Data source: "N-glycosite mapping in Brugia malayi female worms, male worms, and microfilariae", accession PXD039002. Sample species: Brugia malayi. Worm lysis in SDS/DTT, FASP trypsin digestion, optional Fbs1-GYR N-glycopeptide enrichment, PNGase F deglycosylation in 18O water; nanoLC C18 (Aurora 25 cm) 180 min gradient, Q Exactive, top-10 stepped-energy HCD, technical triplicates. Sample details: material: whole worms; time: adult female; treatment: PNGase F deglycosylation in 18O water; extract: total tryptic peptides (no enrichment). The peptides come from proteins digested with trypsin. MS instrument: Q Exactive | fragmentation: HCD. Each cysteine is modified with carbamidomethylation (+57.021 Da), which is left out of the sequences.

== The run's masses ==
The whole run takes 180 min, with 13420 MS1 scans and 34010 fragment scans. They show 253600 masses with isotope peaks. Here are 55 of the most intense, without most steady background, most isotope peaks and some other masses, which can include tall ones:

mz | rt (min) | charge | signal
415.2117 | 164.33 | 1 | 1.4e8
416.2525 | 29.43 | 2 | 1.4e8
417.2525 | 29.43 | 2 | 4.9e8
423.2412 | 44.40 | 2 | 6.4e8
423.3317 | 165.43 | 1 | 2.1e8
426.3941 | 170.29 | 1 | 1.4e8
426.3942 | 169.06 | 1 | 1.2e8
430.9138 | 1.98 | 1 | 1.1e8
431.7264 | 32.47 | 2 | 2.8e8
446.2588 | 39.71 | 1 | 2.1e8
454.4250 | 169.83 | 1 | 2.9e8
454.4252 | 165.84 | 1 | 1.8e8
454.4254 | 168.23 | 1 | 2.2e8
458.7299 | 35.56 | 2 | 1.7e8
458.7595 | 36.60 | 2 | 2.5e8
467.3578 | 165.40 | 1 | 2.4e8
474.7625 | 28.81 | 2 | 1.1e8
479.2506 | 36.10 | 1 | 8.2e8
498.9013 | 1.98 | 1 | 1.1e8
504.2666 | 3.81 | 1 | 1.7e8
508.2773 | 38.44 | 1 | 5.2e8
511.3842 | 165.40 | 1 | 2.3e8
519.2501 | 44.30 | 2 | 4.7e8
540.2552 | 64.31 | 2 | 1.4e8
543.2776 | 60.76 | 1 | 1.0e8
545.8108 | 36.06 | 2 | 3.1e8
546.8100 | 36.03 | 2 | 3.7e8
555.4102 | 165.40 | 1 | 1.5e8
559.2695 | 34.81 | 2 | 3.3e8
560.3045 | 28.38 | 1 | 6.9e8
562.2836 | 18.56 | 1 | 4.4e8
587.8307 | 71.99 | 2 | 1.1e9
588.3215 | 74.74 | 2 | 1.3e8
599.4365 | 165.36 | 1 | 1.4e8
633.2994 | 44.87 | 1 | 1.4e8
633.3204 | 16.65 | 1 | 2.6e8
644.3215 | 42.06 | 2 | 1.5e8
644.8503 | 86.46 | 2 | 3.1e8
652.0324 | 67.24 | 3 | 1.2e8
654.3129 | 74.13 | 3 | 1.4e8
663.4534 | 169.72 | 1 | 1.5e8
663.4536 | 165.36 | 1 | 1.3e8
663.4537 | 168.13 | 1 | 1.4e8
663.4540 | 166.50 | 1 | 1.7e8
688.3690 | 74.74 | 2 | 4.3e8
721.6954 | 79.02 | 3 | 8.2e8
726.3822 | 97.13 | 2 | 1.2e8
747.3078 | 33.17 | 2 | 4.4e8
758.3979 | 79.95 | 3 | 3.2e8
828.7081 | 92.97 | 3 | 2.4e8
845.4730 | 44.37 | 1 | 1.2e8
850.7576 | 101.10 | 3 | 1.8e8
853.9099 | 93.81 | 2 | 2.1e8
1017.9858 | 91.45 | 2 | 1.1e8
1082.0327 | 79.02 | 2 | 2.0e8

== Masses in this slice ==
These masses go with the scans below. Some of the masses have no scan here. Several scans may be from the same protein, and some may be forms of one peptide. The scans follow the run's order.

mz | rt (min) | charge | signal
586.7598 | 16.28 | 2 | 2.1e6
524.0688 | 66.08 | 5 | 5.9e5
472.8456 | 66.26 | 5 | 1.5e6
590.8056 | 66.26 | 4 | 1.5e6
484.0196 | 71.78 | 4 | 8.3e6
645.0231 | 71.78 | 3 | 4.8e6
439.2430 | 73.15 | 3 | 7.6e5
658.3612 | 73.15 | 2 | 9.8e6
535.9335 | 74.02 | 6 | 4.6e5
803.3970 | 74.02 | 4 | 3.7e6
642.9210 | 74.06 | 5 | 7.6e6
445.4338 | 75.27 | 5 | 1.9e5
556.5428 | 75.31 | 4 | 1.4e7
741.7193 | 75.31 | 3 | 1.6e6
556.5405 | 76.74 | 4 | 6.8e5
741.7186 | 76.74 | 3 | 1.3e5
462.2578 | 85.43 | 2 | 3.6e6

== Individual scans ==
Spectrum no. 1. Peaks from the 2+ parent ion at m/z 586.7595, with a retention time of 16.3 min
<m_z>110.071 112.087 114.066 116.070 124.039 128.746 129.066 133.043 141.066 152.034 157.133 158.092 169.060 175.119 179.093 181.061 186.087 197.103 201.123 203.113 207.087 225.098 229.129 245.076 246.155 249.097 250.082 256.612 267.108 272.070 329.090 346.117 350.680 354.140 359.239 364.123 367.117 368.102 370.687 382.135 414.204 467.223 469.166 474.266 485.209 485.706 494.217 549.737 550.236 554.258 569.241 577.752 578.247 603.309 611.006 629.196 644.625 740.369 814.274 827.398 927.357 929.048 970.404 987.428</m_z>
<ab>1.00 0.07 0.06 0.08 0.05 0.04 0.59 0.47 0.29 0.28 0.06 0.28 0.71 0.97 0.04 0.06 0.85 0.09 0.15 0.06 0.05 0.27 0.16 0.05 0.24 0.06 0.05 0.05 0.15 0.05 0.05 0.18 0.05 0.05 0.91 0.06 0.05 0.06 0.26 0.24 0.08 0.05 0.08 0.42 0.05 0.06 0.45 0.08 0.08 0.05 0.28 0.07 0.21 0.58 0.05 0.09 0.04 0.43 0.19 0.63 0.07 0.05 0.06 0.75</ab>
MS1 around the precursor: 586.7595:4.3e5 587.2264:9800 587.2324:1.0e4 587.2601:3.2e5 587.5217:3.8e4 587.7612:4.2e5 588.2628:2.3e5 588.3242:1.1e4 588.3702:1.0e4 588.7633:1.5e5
ID: GQCSHEDIAR (99%)
Protein: Fructose-bisphosphate aldolase (bma-aldo-1, A0A0H5S7G0)
Annotated peaks: 175.119 is y1, 246.155 is y2, 359.239 is y3, 474.266 is y4, 603.309 is y5, 740.369 is y6, 370.687 is y6++, 827.398 is y7, 414.204 is y7++, 987.428 is y8, 494.217 is y8++, 186.087 is b2, 346.117 is b3, 814.274 is b7, 927.357 is b8, 229.129 is y2-NH3, 970.404 is y8-NH3, 485.209 is y8-H2O++, 485.706 is y8-NH3++, 549.737 is y9-NH3++, 169.060 is b2-NH3, 329.090 is b3-NH3, 158.092 is a2, 577.752 is precursor-H2O++, 578.247 is precursor-NH3++, 197.103 is internal SH-CO, 207.087 is internal SH-H2O, 225.098 is internal SH, 245.076 is internal ED, 249.097 is internal HE-H2O, 267.108 is internal HE, 354.140 is internal SHE, 364.123 is internal HED-H2O, 382.135 is internal HED, 469.166 is internal SHED, 110.071 is immonium H, 112.087 is immonium R-NH3, 133.043 is immonium C(cam), 550.236 is y9-NH3++ isotope

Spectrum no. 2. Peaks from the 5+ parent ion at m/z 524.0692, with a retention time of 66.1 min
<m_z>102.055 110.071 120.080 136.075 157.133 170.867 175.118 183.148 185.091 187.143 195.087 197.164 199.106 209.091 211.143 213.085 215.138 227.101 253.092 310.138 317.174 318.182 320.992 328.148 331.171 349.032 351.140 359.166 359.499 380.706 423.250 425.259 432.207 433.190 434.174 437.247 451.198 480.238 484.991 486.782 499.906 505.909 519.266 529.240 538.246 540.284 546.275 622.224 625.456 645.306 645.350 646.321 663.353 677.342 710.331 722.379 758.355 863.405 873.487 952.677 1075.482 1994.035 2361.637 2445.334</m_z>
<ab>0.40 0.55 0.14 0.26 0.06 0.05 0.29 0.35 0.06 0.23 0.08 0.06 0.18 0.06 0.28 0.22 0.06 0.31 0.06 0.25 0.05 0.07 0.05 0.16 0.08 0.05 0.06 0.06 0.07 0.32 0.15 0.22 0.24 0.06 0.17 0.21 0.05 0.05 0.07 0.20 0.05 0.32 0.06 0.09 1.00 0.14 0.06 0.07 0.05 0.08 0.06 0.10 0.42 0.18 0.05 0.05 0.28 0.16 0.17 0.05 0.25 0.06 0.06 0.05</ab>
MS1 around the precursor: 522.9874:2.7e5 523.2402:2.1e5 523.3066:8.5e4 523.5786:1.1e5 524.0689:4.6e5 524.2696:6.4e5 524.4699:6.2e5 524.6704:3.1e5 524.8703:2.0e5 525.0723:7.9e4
ID: QQHGLVPIVEPETLPDGEHDLHR (99%)
Protein: Fructose-bisphosphate aldolase (bma-aldo-1, A0A0H5S7G0)
Annotated peaks: 175.118 is y1, 425.259 is y3, 540.284 is y4, 677.342 is y5, 863.405 is y7, 432.207 is y7++, 1075.482 is y9, 538.246 is y9++, 359.166 is y9+++, 645.306 is y11++, 758.355 is y13++, 505.909 is y13+++, 451.198 is b4, 663.353 is b6, 380.706 is b7++, 873.487 is b8, 437.247 is b8++, 486.782 is b9++, 529.240 is y9-H2O++, 433.190 is b4-H2O, 434.174 is b4-NH3, 546.275 is b5-H2O, 646.321 is b6-NH3, 183.148 is internal PI-CO, 185.091 is internal PD-CO, 187.143 is internal TL-CO, 195.087 is internal HG, 199.106 is internal EP-CO, 209.091 is internal EP-H2O, 211.143 is internal PI, 213.085 is internal PD, 215.138 is internal TL, 227.101 is internal EP, 253.092 is internal HD, 310.138 is internal PET-H2O, 328.148 is internal PET, 102.055 is immonium E, 110.071 is immonium H, 359.499 is y9+++ isotope

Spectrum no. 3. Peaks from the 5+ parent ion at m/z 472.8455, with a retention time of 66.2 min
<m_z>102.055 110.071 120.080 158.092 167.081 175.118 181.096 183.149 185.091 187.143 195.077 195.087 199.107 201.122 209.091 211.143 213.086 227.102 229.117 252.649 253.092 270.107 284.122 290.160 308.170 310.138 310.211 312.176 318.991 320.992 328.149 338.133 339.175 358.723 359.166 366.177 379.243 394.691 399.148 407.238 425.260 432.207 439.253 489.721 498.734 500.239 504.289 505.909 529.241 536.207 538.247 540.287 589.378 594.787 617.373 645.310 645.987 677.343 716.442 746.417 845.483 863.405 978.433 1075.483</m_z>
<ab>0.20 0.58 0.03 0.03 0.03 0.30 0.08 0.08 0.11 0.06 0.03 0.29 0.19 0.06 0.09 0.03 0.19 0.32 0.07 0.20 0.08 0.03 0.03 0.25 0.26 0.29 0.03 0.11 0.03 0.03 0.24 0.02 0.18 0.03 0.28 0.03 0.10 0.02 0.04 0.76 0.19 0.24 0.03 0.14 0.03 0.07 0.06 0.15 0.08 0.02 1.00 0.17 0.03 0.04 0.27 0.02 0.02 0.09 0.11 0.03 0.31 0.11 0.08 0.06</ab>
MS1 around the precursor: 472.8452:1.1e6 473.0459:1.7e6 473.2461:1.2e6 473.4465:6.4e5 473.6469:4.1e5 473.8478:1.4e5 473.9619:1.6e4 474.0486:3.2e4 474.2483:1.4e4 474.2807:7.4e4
Against scan 2, this peptide measures about 256.12 Da lighter. Shared peaks include scan 2's y5, y7, y7++, y9, y9++, y9+++, y11++ and y13+++. Shifted by that mass, divided by the ion's charge: scan 2's b4 to 195.087 (b2 here), b6 to 407.238 (b4 here), b7++ to 252.649 (b5++ here), b8 to 617.373 (b6 here), b9++ to 358.723 (b7++ here).
ID: HGLVPIVEPETLPDGEHDLHR (99%)
Protein: Fructose-bisphosphate aldolase (bma-aldo-1, A0A0H5S7G0)
Annotated peaks: 175.118 is y1, 312.176 is y2, 425.260 is y3, 540.287 is y4, 677.343 is y5, 339.175 is y5++, 863.405 is y7, 432.207 is y7++, 978.433 is y8, 489.721 is y8++, 1075.483 is y9, 538.247 is y9++, 359.166 is y9+++, 594.787 is y10++, 645.310 is y11++, 505.909 is y13+++, 195.087 is b2, 308.170 is b3, 407.238 is b4, 504.289 is b5, 252.649 is b5++, 617.373 is b6, 716.442 is b7, 358.723 is b7++, 845.483 is b8, 645.987 is b18+++, 158.092 is y1-NH3, 394.691 is y6-H2O++, 529.241 is y9-H2O++, 290.160 is b3-H2O, 379.243 is a4, 589.378 is a6, 183.149 is internal PI-CO, 185.091 is internal PD-CO, 199.107 is internal EP-CO, 201.122 is internal VE-CO, 209.091 is internal EP-H2O, 211.143 is internal PI, 213.086 is internal PD, 227.102 is internal EP, 229.117 is internal VE, 253.092 is internal HD, 270.107 is internal PDG, 310.138 is internal PET-H2O, 310.211 is internal LVP, 328.149 is internal PET, 366.177 is internal HDL, 399.148 is internal PDGE, 439.253 is internal PIVE, 536.207 is internal PDGEH, 102.055 is immonium E, 110.071 is immonium H

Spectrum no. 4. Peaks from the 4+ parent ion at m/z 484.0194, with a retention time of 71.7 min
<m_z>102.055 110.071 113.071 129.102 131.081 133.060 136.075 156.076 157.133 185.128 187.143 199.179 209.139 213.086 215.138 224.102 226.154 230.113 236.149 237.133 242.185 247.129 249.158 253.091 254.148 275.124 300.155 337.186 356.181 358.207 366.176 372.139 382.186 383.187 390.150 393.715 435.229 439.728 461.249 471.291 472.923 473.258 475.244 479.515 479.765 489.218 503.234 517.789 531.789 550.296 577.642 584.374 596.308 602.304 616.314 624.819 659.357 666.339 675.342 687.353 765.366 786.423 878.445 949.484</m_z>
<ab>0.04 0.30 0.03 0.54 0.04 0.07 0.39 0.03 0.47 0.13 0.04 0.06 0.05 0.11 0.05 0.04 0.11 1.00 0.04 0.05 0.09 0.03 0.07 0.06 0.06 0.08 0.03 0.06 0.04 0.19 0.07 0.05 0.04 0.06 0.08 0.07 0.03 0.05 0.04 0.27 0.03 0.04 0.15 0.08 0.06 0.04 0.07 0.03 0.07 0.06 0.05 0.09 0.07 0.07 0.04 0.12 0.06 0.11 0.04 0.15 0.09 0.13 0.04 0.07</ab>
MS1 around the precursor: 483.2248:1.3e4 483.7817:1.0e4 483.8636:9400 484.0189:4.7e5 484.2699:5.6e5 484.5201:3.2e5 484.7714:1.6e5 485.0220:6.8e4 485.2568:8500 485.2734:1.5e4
ID: ALIDHHVYLEGTLLKPN (99%)
Protein: Fructose-bisphosphate aldolase (bma-aldo-1, A0A0H5S7G0)
Annotated peaks: 133.060 is y1, 230.113 is y2, 358.207 is y3, 471.291 is y4, 236.149 is y4++, 584.374 is y5, 185.128 is b2, 550.296 is b5, 687.353 is b6, 786.423 is b7, 393.715 is b7++, 949.484 is b8, 475.244 is b8++, 531.789 is b9++, 596.308 is b10++, 624.819 is b11++, 675.342 is b12++, 213.086 is y2-NH3, 666.339 is b12-H2O++, 157.133 is a2, 659.357 is a6, 479.515 is precursor-H2O++++, 479.765 is precursor-NH3++++, 187.143 is internal TL-CO, 209.139 is internal HV-CO, 215.138 is internal TL, 226.154 is internal KP, 237.133 is internal HV, 242.185 is internal LK, 247.129 is internal HH-CO, 253.091 is internal DH, 275.124 is internal HH, 300.155 is internal LEG, 366.176 is internal IDH, 390.150 is internal DHH, 489.218 is internal DHHV, 503.234 is internal IDHH, 102.055 is immonium E, 110.071 is immonium H, 136.075 is immonium Y

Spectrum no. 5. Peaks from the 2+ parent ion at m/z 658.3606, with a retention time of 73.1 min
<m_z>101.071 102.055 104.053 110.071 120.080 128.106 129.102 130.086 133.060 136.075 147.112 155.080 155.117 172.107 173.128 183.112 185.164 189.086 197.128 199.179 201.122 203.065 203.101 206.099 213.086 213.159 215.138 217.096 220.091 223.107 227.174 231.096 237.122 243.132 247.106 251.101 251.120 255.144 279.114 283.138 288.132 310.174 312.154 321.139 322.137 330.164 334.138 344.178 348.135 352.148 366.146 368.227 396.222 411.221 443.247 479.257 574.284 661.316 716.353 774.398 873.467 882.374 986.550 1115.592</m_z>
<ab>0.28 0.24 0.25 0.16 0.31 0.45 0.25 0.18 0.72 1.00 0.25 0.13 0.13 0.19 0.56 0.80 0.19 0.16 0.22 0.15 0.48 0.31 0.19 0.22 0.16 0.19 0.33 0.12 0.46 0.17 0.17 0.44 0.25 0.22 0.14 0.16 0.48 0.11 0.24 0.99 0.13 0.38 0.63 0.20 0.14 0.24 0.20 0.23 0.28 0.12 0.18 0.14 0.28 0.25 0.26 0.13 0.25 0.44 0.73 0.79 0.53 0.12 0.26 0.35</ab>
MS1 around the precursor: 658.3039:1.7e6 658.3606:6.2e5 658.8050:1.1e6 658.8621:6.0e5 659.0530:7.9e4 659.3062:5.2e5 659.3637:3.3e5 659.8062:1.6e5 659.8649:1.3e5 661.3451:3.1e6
ID: VTELVLSYTYK (99%)
Protein: Fructose-bisphosphate aldolase (bma-aldo-1, A0A0H5S7G0)
Annotated peaks: 147.112 is y1, 310.174 is y2, 411.221 is y3, 574.284 is y4, 661.316 is y5, 774.398 is y6, 873.467 is y7, 986.550 is y8, 1115.592 is y9, 201.122 is b2, 330.164 is b3, 443.247 is b4, 129.102 is y1-H2O, 130.086 is y1-NH3, 183.112 is b2-H2O, 312.154 is b3-H2O, 173.128 is a2, 334.138 is internal SYT-H2O, 344.178 is internal TEL, 352.148 is internal SYT, 102.055 is immonium E, 136.075 is immonium Y

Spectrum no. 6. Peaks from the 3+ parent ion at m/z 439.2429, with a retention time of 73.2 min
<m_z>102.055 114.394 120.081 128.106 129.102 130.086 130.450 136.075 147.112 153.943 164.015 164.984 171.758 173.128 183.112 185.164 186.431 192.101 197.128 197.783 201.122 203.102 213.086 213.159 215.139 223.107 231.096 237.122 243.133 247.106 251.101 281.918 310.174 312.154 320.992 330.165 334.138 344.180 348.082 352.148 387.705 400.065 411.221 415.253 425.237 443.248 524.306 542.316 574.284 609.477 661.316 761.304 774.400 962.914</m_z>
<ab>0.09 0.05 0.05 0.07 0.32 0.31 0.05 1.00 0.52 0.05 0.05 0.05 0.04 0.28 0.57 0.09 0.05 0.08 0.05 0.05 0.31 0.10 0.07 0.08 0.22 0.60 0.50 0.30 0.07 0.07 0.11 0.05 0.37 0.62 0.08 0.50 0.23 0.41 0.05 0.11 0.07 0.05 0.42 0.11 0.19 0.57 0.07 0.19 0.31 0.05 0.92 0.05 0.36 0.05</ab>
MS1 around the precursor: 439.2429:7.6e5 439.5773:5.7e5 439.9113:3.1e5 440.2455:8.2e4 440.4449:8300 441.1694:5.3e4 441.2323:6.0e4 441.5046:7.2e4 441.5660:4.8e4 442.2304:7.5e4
The same neutral mass as scan 5, at another charge and at about the same time. Shared peaks include that scan's b3, b4, y1, y2, y3, y4, y5 and y6.
ID: VTELVLSYTYK (99%)
Protein: Fructose-bisphosphate aldolase (bma-aldo-1, A0A0H5S7G0)
Annotated peaks: 147.112 is y1, 310.174 is y2, 411.221 is y3, 574.284 is y4, 661.316 is y5, 774.400 is y6, 387.705 is y6++, 201.122 is b2, 330.165 is b3, 443.248 is b4, 542.316 is b5, 129.102 is y1-H2O, 130.086 is y1-NH3, 183.112 is b2-H2O, 312.154 is b3-H2O, 425.237 is b4-H2O, 524.306 is b5-H2O, 173.128 is a2, 415.253 is a4, 185.164 is internal LV-CO, 203.102 is internal TE-CO, 213.086 is internal TE-H2O, 213.159 is internal LV, 215.139 is internal EL-CO, 223.107 is internal SY-CO, 231.096 is internal TE, 243.133 is internal EL, 251.101 is internal SY, 334.138 is internal SYT-H2O, 344.180 is internal TEL, 352.148 is internal SYT, 102.055 is immonium E, 136.075 is immonium Y

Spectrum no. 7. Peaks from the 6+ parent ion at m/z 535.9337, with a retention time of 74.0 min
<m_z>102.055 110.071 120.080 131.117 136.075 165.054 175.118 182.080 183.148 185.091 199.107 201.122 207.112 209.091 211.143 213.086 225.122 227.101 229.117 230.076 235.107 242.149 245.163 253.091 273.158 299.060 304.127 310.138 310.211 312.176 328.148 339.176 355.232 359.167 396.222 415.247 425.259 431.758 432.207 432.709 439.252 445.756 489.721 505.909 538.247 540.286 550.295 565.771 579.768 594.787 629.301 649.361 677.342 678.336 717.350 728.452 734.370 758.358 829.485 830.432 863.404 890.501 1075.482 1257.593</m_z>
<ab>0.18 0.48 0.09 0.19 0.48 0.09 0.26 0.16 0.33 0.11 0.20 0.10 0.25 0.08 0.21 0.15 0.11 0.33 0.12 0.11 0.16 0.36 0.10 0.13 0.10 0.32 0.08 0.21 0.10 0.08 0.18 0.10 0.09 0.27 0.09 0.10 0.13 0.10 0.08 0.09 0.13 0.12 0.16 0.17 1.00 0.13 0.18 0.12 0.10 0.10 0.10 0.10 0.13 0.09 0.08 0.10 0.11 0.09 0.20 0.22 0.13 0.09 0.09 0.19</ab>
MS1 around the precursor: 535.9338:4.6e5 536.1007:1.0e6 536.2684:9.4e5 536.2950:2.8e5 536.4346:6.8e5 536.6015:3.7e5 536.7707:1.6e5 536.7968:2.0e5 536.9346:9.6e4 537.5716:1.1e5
Compared with scan 2, this peptide measures about 594.25 Da heavier. The peaks in common include that scan's y5, y7, y7++, y9, y9++, y9+++, y13++ and y13+++. Shifted by that mass, divided by the ion's charge: scan 2's b6 to 1257.593 (b11 here), b8++ to 734.370 (b13++ here).
ID: YASICQQHGLVPIVEPETLPDGEHDLHR (99%)
Protein: Fructose-bisphosphate aldolase (bma-aldo-1, A0A0H5S7G0)
Annotated peaks: 175.118 is y1, 312.176 is y2, 425.259 is y3, 540.286 is y4, 677.342 is y5, 339.176 is y5++, 863.404 is y7, 432.207 is y7++, 489.721 is y8++, 1075.482 is y9, 538.247 is y9++, 359.167 is y9+++, 594.787 is y10++, 758.358 is y13++, 505.909 is y13+++, 235.107 is b2, 579.768 is b10++, 1257.593 is b11, 629.301 is b11++, 734.370 is b13++, 304.127 is b3-H2O, 207.112 is a2, 183.148 is internal PI-CO, 185.091 is internal PD-CO, 199.107 is internal EP-CO, 201.122 is internal SI, 209.091 is internal EP-H2O, 211.143 is internal PI, 213.086 is internal PD, 227.101 is internal EP, 229.117 is internal VE, 253.091 is internal HD, 310.138 is internal PET-H2O, 310.211 is internal LVP, 328.148 is internal PET, 439.252 is internal PIVE, 102.055 is immonium E, 110.071 is immonium H, 136.075 is immonium Y, 432.709 is y7++ isotope

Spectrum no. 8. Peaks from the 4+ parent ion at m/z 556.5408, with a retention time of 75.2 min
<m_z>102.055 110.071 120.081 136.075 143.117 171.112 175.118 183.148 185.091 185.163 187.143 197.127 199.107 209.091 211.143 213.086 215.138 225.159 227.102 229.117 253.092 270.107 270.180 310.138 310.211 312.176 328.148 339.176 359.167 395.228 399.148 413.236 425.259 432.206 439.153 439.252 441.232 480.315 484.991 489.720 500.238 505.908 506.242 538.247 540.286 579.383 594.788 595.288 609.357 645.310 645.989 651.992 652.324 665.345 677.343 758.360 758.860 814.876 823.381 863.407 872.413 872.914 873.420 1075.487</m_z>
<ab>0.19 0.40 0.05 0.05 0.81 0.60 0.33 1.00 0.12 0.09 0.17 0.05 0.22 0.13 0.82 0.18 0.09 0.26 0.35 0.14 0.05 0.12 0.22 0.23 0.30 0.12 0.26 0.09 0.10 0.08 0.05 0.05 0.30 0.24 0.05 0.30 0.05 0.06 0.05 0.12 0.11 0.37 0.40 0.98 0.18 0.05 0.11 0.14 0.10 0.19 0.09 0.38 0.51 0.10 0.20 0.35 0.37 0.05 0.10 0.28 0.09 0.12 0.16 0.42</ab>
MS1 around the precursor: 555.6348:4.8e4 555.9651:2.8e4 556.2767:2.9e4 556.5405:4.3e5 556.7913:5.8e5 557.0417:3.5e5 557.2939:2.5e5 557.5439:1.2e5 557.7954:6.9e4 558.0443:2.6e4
Against scan 3, the neutral mass is about 137.06 Da lighter. Shared peaks include scan 3's y7++, y8++, y9, y9++, y9+++, y10++, y11++ and y13+++. Moved by the same mass: that scan's b3 to 171.112 (b2 here), b4 to 270.180 (b3 here), b6 to 480.315 (b5 here), b7 to 579.383 (b6 here).
ID: GLVPIVEPETLPDGEHDLHR (99%)
Protein: Fructose-bisphosphate aldolase (bma-aldo-1, A0A0H5S7G0)
Annotated peaks: 175.118 is y1, 312.176 is y2, 425.259 is y3, 540.286 is y4, 677.343 is y5, 339.176 is y5++, 863.407 is y7, 432.206 is y7++, 489.720 is y8++, 1075.487 is y9, 538.247 is y9++, 359.167 is y9+++, 594.788 is y10++, 645.310 is y11++, 758.360 is y13++, 505.908 is y13+++, 872.413 is y15++, 651.992 is y17+++, 171.112 is b2, 270.180 is b3, 480.315 is b5, 579.383 is b6, 143.117 is a2, 183.148 is internal PI-CO, 185.091 is internal PD-CO, 187.143 is internal TL-CO, 197.127 is internal VP, 199.107 is internal EP-CO, 209.091 is internal EP-H2O, 211.143 is internal PI, 213.086 is internal PD, 215.138 is internal TL, 227.102 is internal EP, 229.117 is internal VE, 253.092 is internal HD, 270.107 is internal PDG, 310.138 is internal PET-H2O, 310.211 is internal LVP, 328.148 is internal PET, 399.148 is internal PDGE, 439.153 is internal DGEH, 439.252 is internal PIVE, 441.232 is internal PETL, 665.345 is internal PIVEPE, 102.055 is immonium E, 110.071 is immonium H, 506.242 is y13+++ isotope, 595.288 is y10++ isotope, 652.324 is y17+++ isotope, 758.860 is y13++ isotope, 872.914 is y15++ isotope, 873.420 is y15++ 2nd isotope

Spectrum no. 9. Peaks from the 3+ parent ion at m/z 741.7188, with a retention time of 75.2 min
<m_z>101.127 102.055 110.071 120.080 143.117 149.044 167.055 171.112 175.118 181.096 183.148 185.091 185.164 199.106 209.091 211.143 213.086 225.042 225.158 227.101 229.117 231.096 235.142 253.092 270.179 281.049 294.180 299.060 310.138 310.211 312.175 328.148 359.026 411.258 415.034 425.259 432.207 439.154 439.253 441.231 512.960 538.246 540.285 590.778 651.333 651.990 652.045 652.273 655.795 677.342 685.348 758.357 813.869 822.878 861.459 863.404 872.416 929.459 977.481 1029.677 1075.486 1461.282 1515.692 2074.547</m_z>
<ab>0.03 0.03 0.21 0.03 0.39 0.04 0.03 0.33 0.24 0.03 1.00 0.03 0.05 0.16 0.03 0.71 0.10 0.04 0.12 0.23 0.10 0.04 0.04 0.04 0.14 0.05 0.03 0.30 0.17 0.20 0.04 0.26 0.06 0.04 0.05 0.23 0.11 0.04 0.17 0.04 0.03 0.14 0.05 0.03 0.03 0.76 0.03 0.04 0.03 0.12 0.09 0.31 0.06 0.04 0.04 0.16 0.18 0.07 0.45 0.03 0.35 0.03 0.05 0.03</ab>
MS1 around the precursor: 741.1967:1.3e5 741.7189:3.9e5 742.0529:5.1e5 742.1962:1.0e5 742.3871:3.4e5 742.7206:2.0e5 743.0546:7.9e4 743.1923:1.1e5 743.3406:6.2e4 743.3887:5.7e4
The same neutral mass as scan 8, at another charge and at about the same time. Recurring here: scan 8's y5, y7, y7++, y9, y9++, y13++, y15++ and y17+++.
ID: GLVPIVEPETLPDGEHDLHR (99%)
Protein: Fructose-bisphosphate aldolase (bma-aldo-1, A0A0H5S7G0)
Annotated peaks: 175.118 is y1, 312.175 is y2, 425.259 is y3, 540.285 is y4, 677.342 is y5, 863.404 is y7, 432.207 is y7++, 1075.486 is y9, 538.246 is y9++, 758.357 is y13++, 822.878 is y14++, 872.416 is y15++, 977.481 is y17++, 651.990 is y17+++, 171.112 is b2, 270.179 is b3, 813.869 is y14-H2O++, 143.117 is a2, 310.138 is internal PET-H2O, 310.211 is internal LVP, 328.148 is internal PET, 439.154 is internal DGEH, 439.253 is internal PIVE, 441.231 is internal PETL, 102.055 is immonium E, 110.071 is immonium H

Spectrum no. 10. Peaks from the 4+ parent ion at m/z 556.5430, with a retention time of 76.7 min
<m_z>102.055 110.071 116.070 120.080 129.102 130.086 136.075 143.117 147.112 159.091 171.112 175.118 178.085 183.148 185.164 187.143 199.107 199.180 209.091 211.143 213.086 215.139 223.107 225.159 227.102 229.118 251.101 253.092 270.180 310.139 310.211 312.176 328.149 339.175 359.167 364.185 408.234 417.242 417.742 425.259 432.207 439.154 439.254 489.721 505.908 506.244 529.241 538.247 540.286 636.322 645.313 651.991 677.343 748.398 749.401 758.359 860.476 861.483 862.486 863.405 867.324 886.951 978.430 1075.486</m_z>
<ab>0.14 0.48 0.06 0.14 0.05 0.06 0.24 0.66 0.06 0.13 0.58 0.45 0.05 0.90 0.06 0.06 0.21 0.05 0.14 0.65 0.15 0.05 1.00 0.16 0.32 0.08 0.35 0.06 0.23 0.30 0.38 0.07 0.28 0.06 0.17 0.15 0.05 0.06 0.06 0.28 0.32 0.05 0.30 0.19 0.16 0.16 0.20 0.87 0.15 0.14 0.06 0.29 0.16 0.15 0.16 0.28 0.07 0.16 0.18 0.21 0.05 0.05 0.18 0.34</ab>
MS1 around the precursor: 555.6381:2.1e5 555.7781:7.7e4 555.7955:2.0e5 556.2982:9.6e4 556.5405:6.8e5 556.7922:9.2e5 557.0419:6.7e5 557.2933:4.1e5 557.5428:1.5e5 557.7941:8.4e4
The same neutral mass as scan 9, in a different charge state, but 2 min later. Shared peaks include scan 9's y4, y5, y7, y7++, y9, y9++, y13++ and y17+++.
ID: GLVPIVEPETLPDGEHDLHR (99%)
Protein: Fructose-bisphosphate aldolase (bma-aldo-1, A0A0H5S7G0)
Annotated peaks: 175.118 is y1, 312.176 is y2, 425.259 is y3, 540.286 is y4, 677.343 is y5, 339.175 is y5++, 863.405 is y7, 432.207 is y7++, 978.430 is y8, 489.721 is y8++, 1075.486 is y9, 538.247 is y9++, 359.167 is y9+++, 645.313 is y11++, 758.359 is y13++, 505.908 is y13+++, 651.991 is y17+++, 171.112 is b2, 270.180 is b3, 408.234 is y3-NH3, 529.241 is y9-H2O++, 143.117 is a2, 183.148 is internal PI-CO, 187.143 is internal TL-CO, 199.107 is internal EP-CO, 209.091 is internal EP-H2O, 211.143 is internal PI, 213.086 is internal PD, 215.139 is internal TL, 227.102 is internal EP, 229.118 is internal VE, 253.092 is internal HD, 310.139 is internal PET-H2O, 310.211 is internal LVP, 328.149 is internal PET, 439.154 is internal DGEH, 439.254 is internal PIVE, 102.055 is immonium E, 110.071 is immonium H, 506.244 is y13+++ isotope

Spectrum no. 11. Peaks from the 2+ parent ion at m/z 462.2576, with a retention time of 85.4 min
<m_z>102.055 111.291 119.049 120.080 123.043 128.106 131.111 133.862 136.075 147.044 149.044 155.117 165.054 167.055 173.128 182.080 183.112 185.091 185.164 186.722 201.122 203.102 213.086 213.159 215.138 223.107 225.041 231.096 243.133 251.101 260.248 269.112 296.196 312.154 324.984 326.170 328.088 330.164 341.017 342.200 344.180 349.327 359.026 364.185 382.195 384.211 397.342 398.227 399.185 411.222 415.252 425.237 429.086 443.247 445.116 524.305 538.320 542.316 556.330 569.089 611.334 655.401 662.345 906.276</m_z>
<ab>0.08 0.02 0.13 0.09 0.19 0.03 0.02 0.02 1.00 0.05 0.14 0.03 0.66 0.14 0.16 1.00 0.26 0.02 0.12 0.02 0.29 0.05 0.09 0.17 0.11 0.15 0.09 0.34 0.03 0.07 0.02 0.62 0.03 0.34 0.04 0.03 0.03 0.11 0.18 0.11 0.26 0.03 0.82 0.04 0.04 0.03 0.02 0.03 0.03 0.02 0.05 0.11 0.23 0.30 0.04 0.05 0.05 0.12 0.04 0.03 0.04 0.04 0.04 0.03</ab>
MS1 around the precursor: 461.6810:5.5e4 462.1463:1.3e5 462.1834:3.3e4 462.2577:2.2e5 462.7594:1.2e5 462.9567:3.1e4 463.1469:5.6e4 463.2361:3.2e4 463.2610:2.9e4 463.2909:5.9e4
Relative to scan 5, the neutral mass is about 392.21 Da lighter. The peaks in common include scan 5's b2, b3 and b4. Shifted by that mass: scan 5's y4 to 182.080 (y1 here), y5 to 269.112 (y2 here), y6 to 382.195 (y3 here).
ID: VTELVLSY (99%)
Protein: Fructose-bisphosphate aldolase (bma-aldo-1, A0A0H5S7G0)
Annotated peaks: 182.080 is y1, 269.112 is y2, 382.195 is y3, 201.122 is b2, 330.164 is b3, 443.247 is b4, 542.316 is b5, 655.401 is b6, 251.101 is y2-H2O, 364.185 is y3-H2O, 183.112 is b2-H2O, 312.154 is b3-H2O, 425.237 is b4-H2O, 524.305 is b5-H2O, 173.128 is a2, 415.252 is a4, 185.164 is internal LV-CO, 203.102 is internal TE-CO, 213.086 is internal TE-H2O, 213.159 is internal LV, 215.138 is internal EL-CO, 231.096 is internal TE, 243.133 is internal EL, 326.170 is internal TEL-H2O, 342.200 is internal ELV, 344.180 is internal TEL, 102.055 is immonium E, 136.075 is immonium Y

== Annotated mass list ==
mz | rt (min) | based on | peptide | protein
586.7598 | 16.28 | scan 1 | GQCSHEDIAR | bma-aldo-1
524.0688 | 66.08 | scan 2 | QQHGLVPIVEPETLPDGEHDLHR | bma-aldo-1
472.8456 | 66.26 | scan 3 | HGLVPIVEPETLPDGEHDLHR | bma-aldo-1
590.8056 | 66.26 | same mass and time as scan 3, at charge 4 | HGLVPIVEPETLPDGEHDLHR | bma-aldo-1
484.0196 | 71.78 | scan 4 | ALIDHHVYLEGTLLKPN | bma-aldo-1
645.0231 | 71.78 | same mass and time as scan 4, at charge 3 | ALIDHHVYLEGTLLKPN | bma-aldo-1
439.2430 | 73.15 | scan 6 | VTELVLSYTYK | bma-aldo-1
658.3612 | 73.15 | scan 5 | VTELVLSYTYK | bma-aldo-1
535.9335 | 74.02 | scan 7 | YASICQQHGLVPIVEPETLPDGEHDLHR | bma-aldo-1
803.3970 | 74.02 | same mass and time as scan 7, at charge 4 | YASICQQHGLVPIVEPETLPDGEHDLHR | bma-aldo-1
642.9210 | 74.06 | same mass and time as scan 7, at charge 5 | YASICQQHGLVPIVEPETLPDGEHDLHR | bma-aldo-1
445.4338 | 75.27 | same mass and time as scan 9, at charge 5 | GLVPIVEPETLPDGEHDLHR | bma-aldo-1
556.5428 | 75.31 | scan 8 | GLVPIVEPETLPDGEHDLHR | bma-aldo-1
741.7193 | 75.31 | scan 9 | GLVPIVEPETLPDGEHDLHR | bma-aldo-1
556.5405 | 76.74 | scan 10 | GLVPIVEPETLPDGEHDLHR | bma-aldo-1
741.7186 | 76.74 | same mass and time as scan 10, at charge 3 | GLVPIVEPETLPDGEHDLHR | bma-aldo-1
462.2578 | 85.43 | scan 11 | VTELVLSY | bma-aldo-1

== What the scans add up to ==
- Scans 1, 2, 3, 4, 5, 6, 7, 8, 9, 10 and 11: 8 peptides of Fructose-bisphosphate aldolase (bma-aldo-1, A0A0H5S7G0). These scans cover residues 174-201, 205-232 and 242-251 of its 363 residues.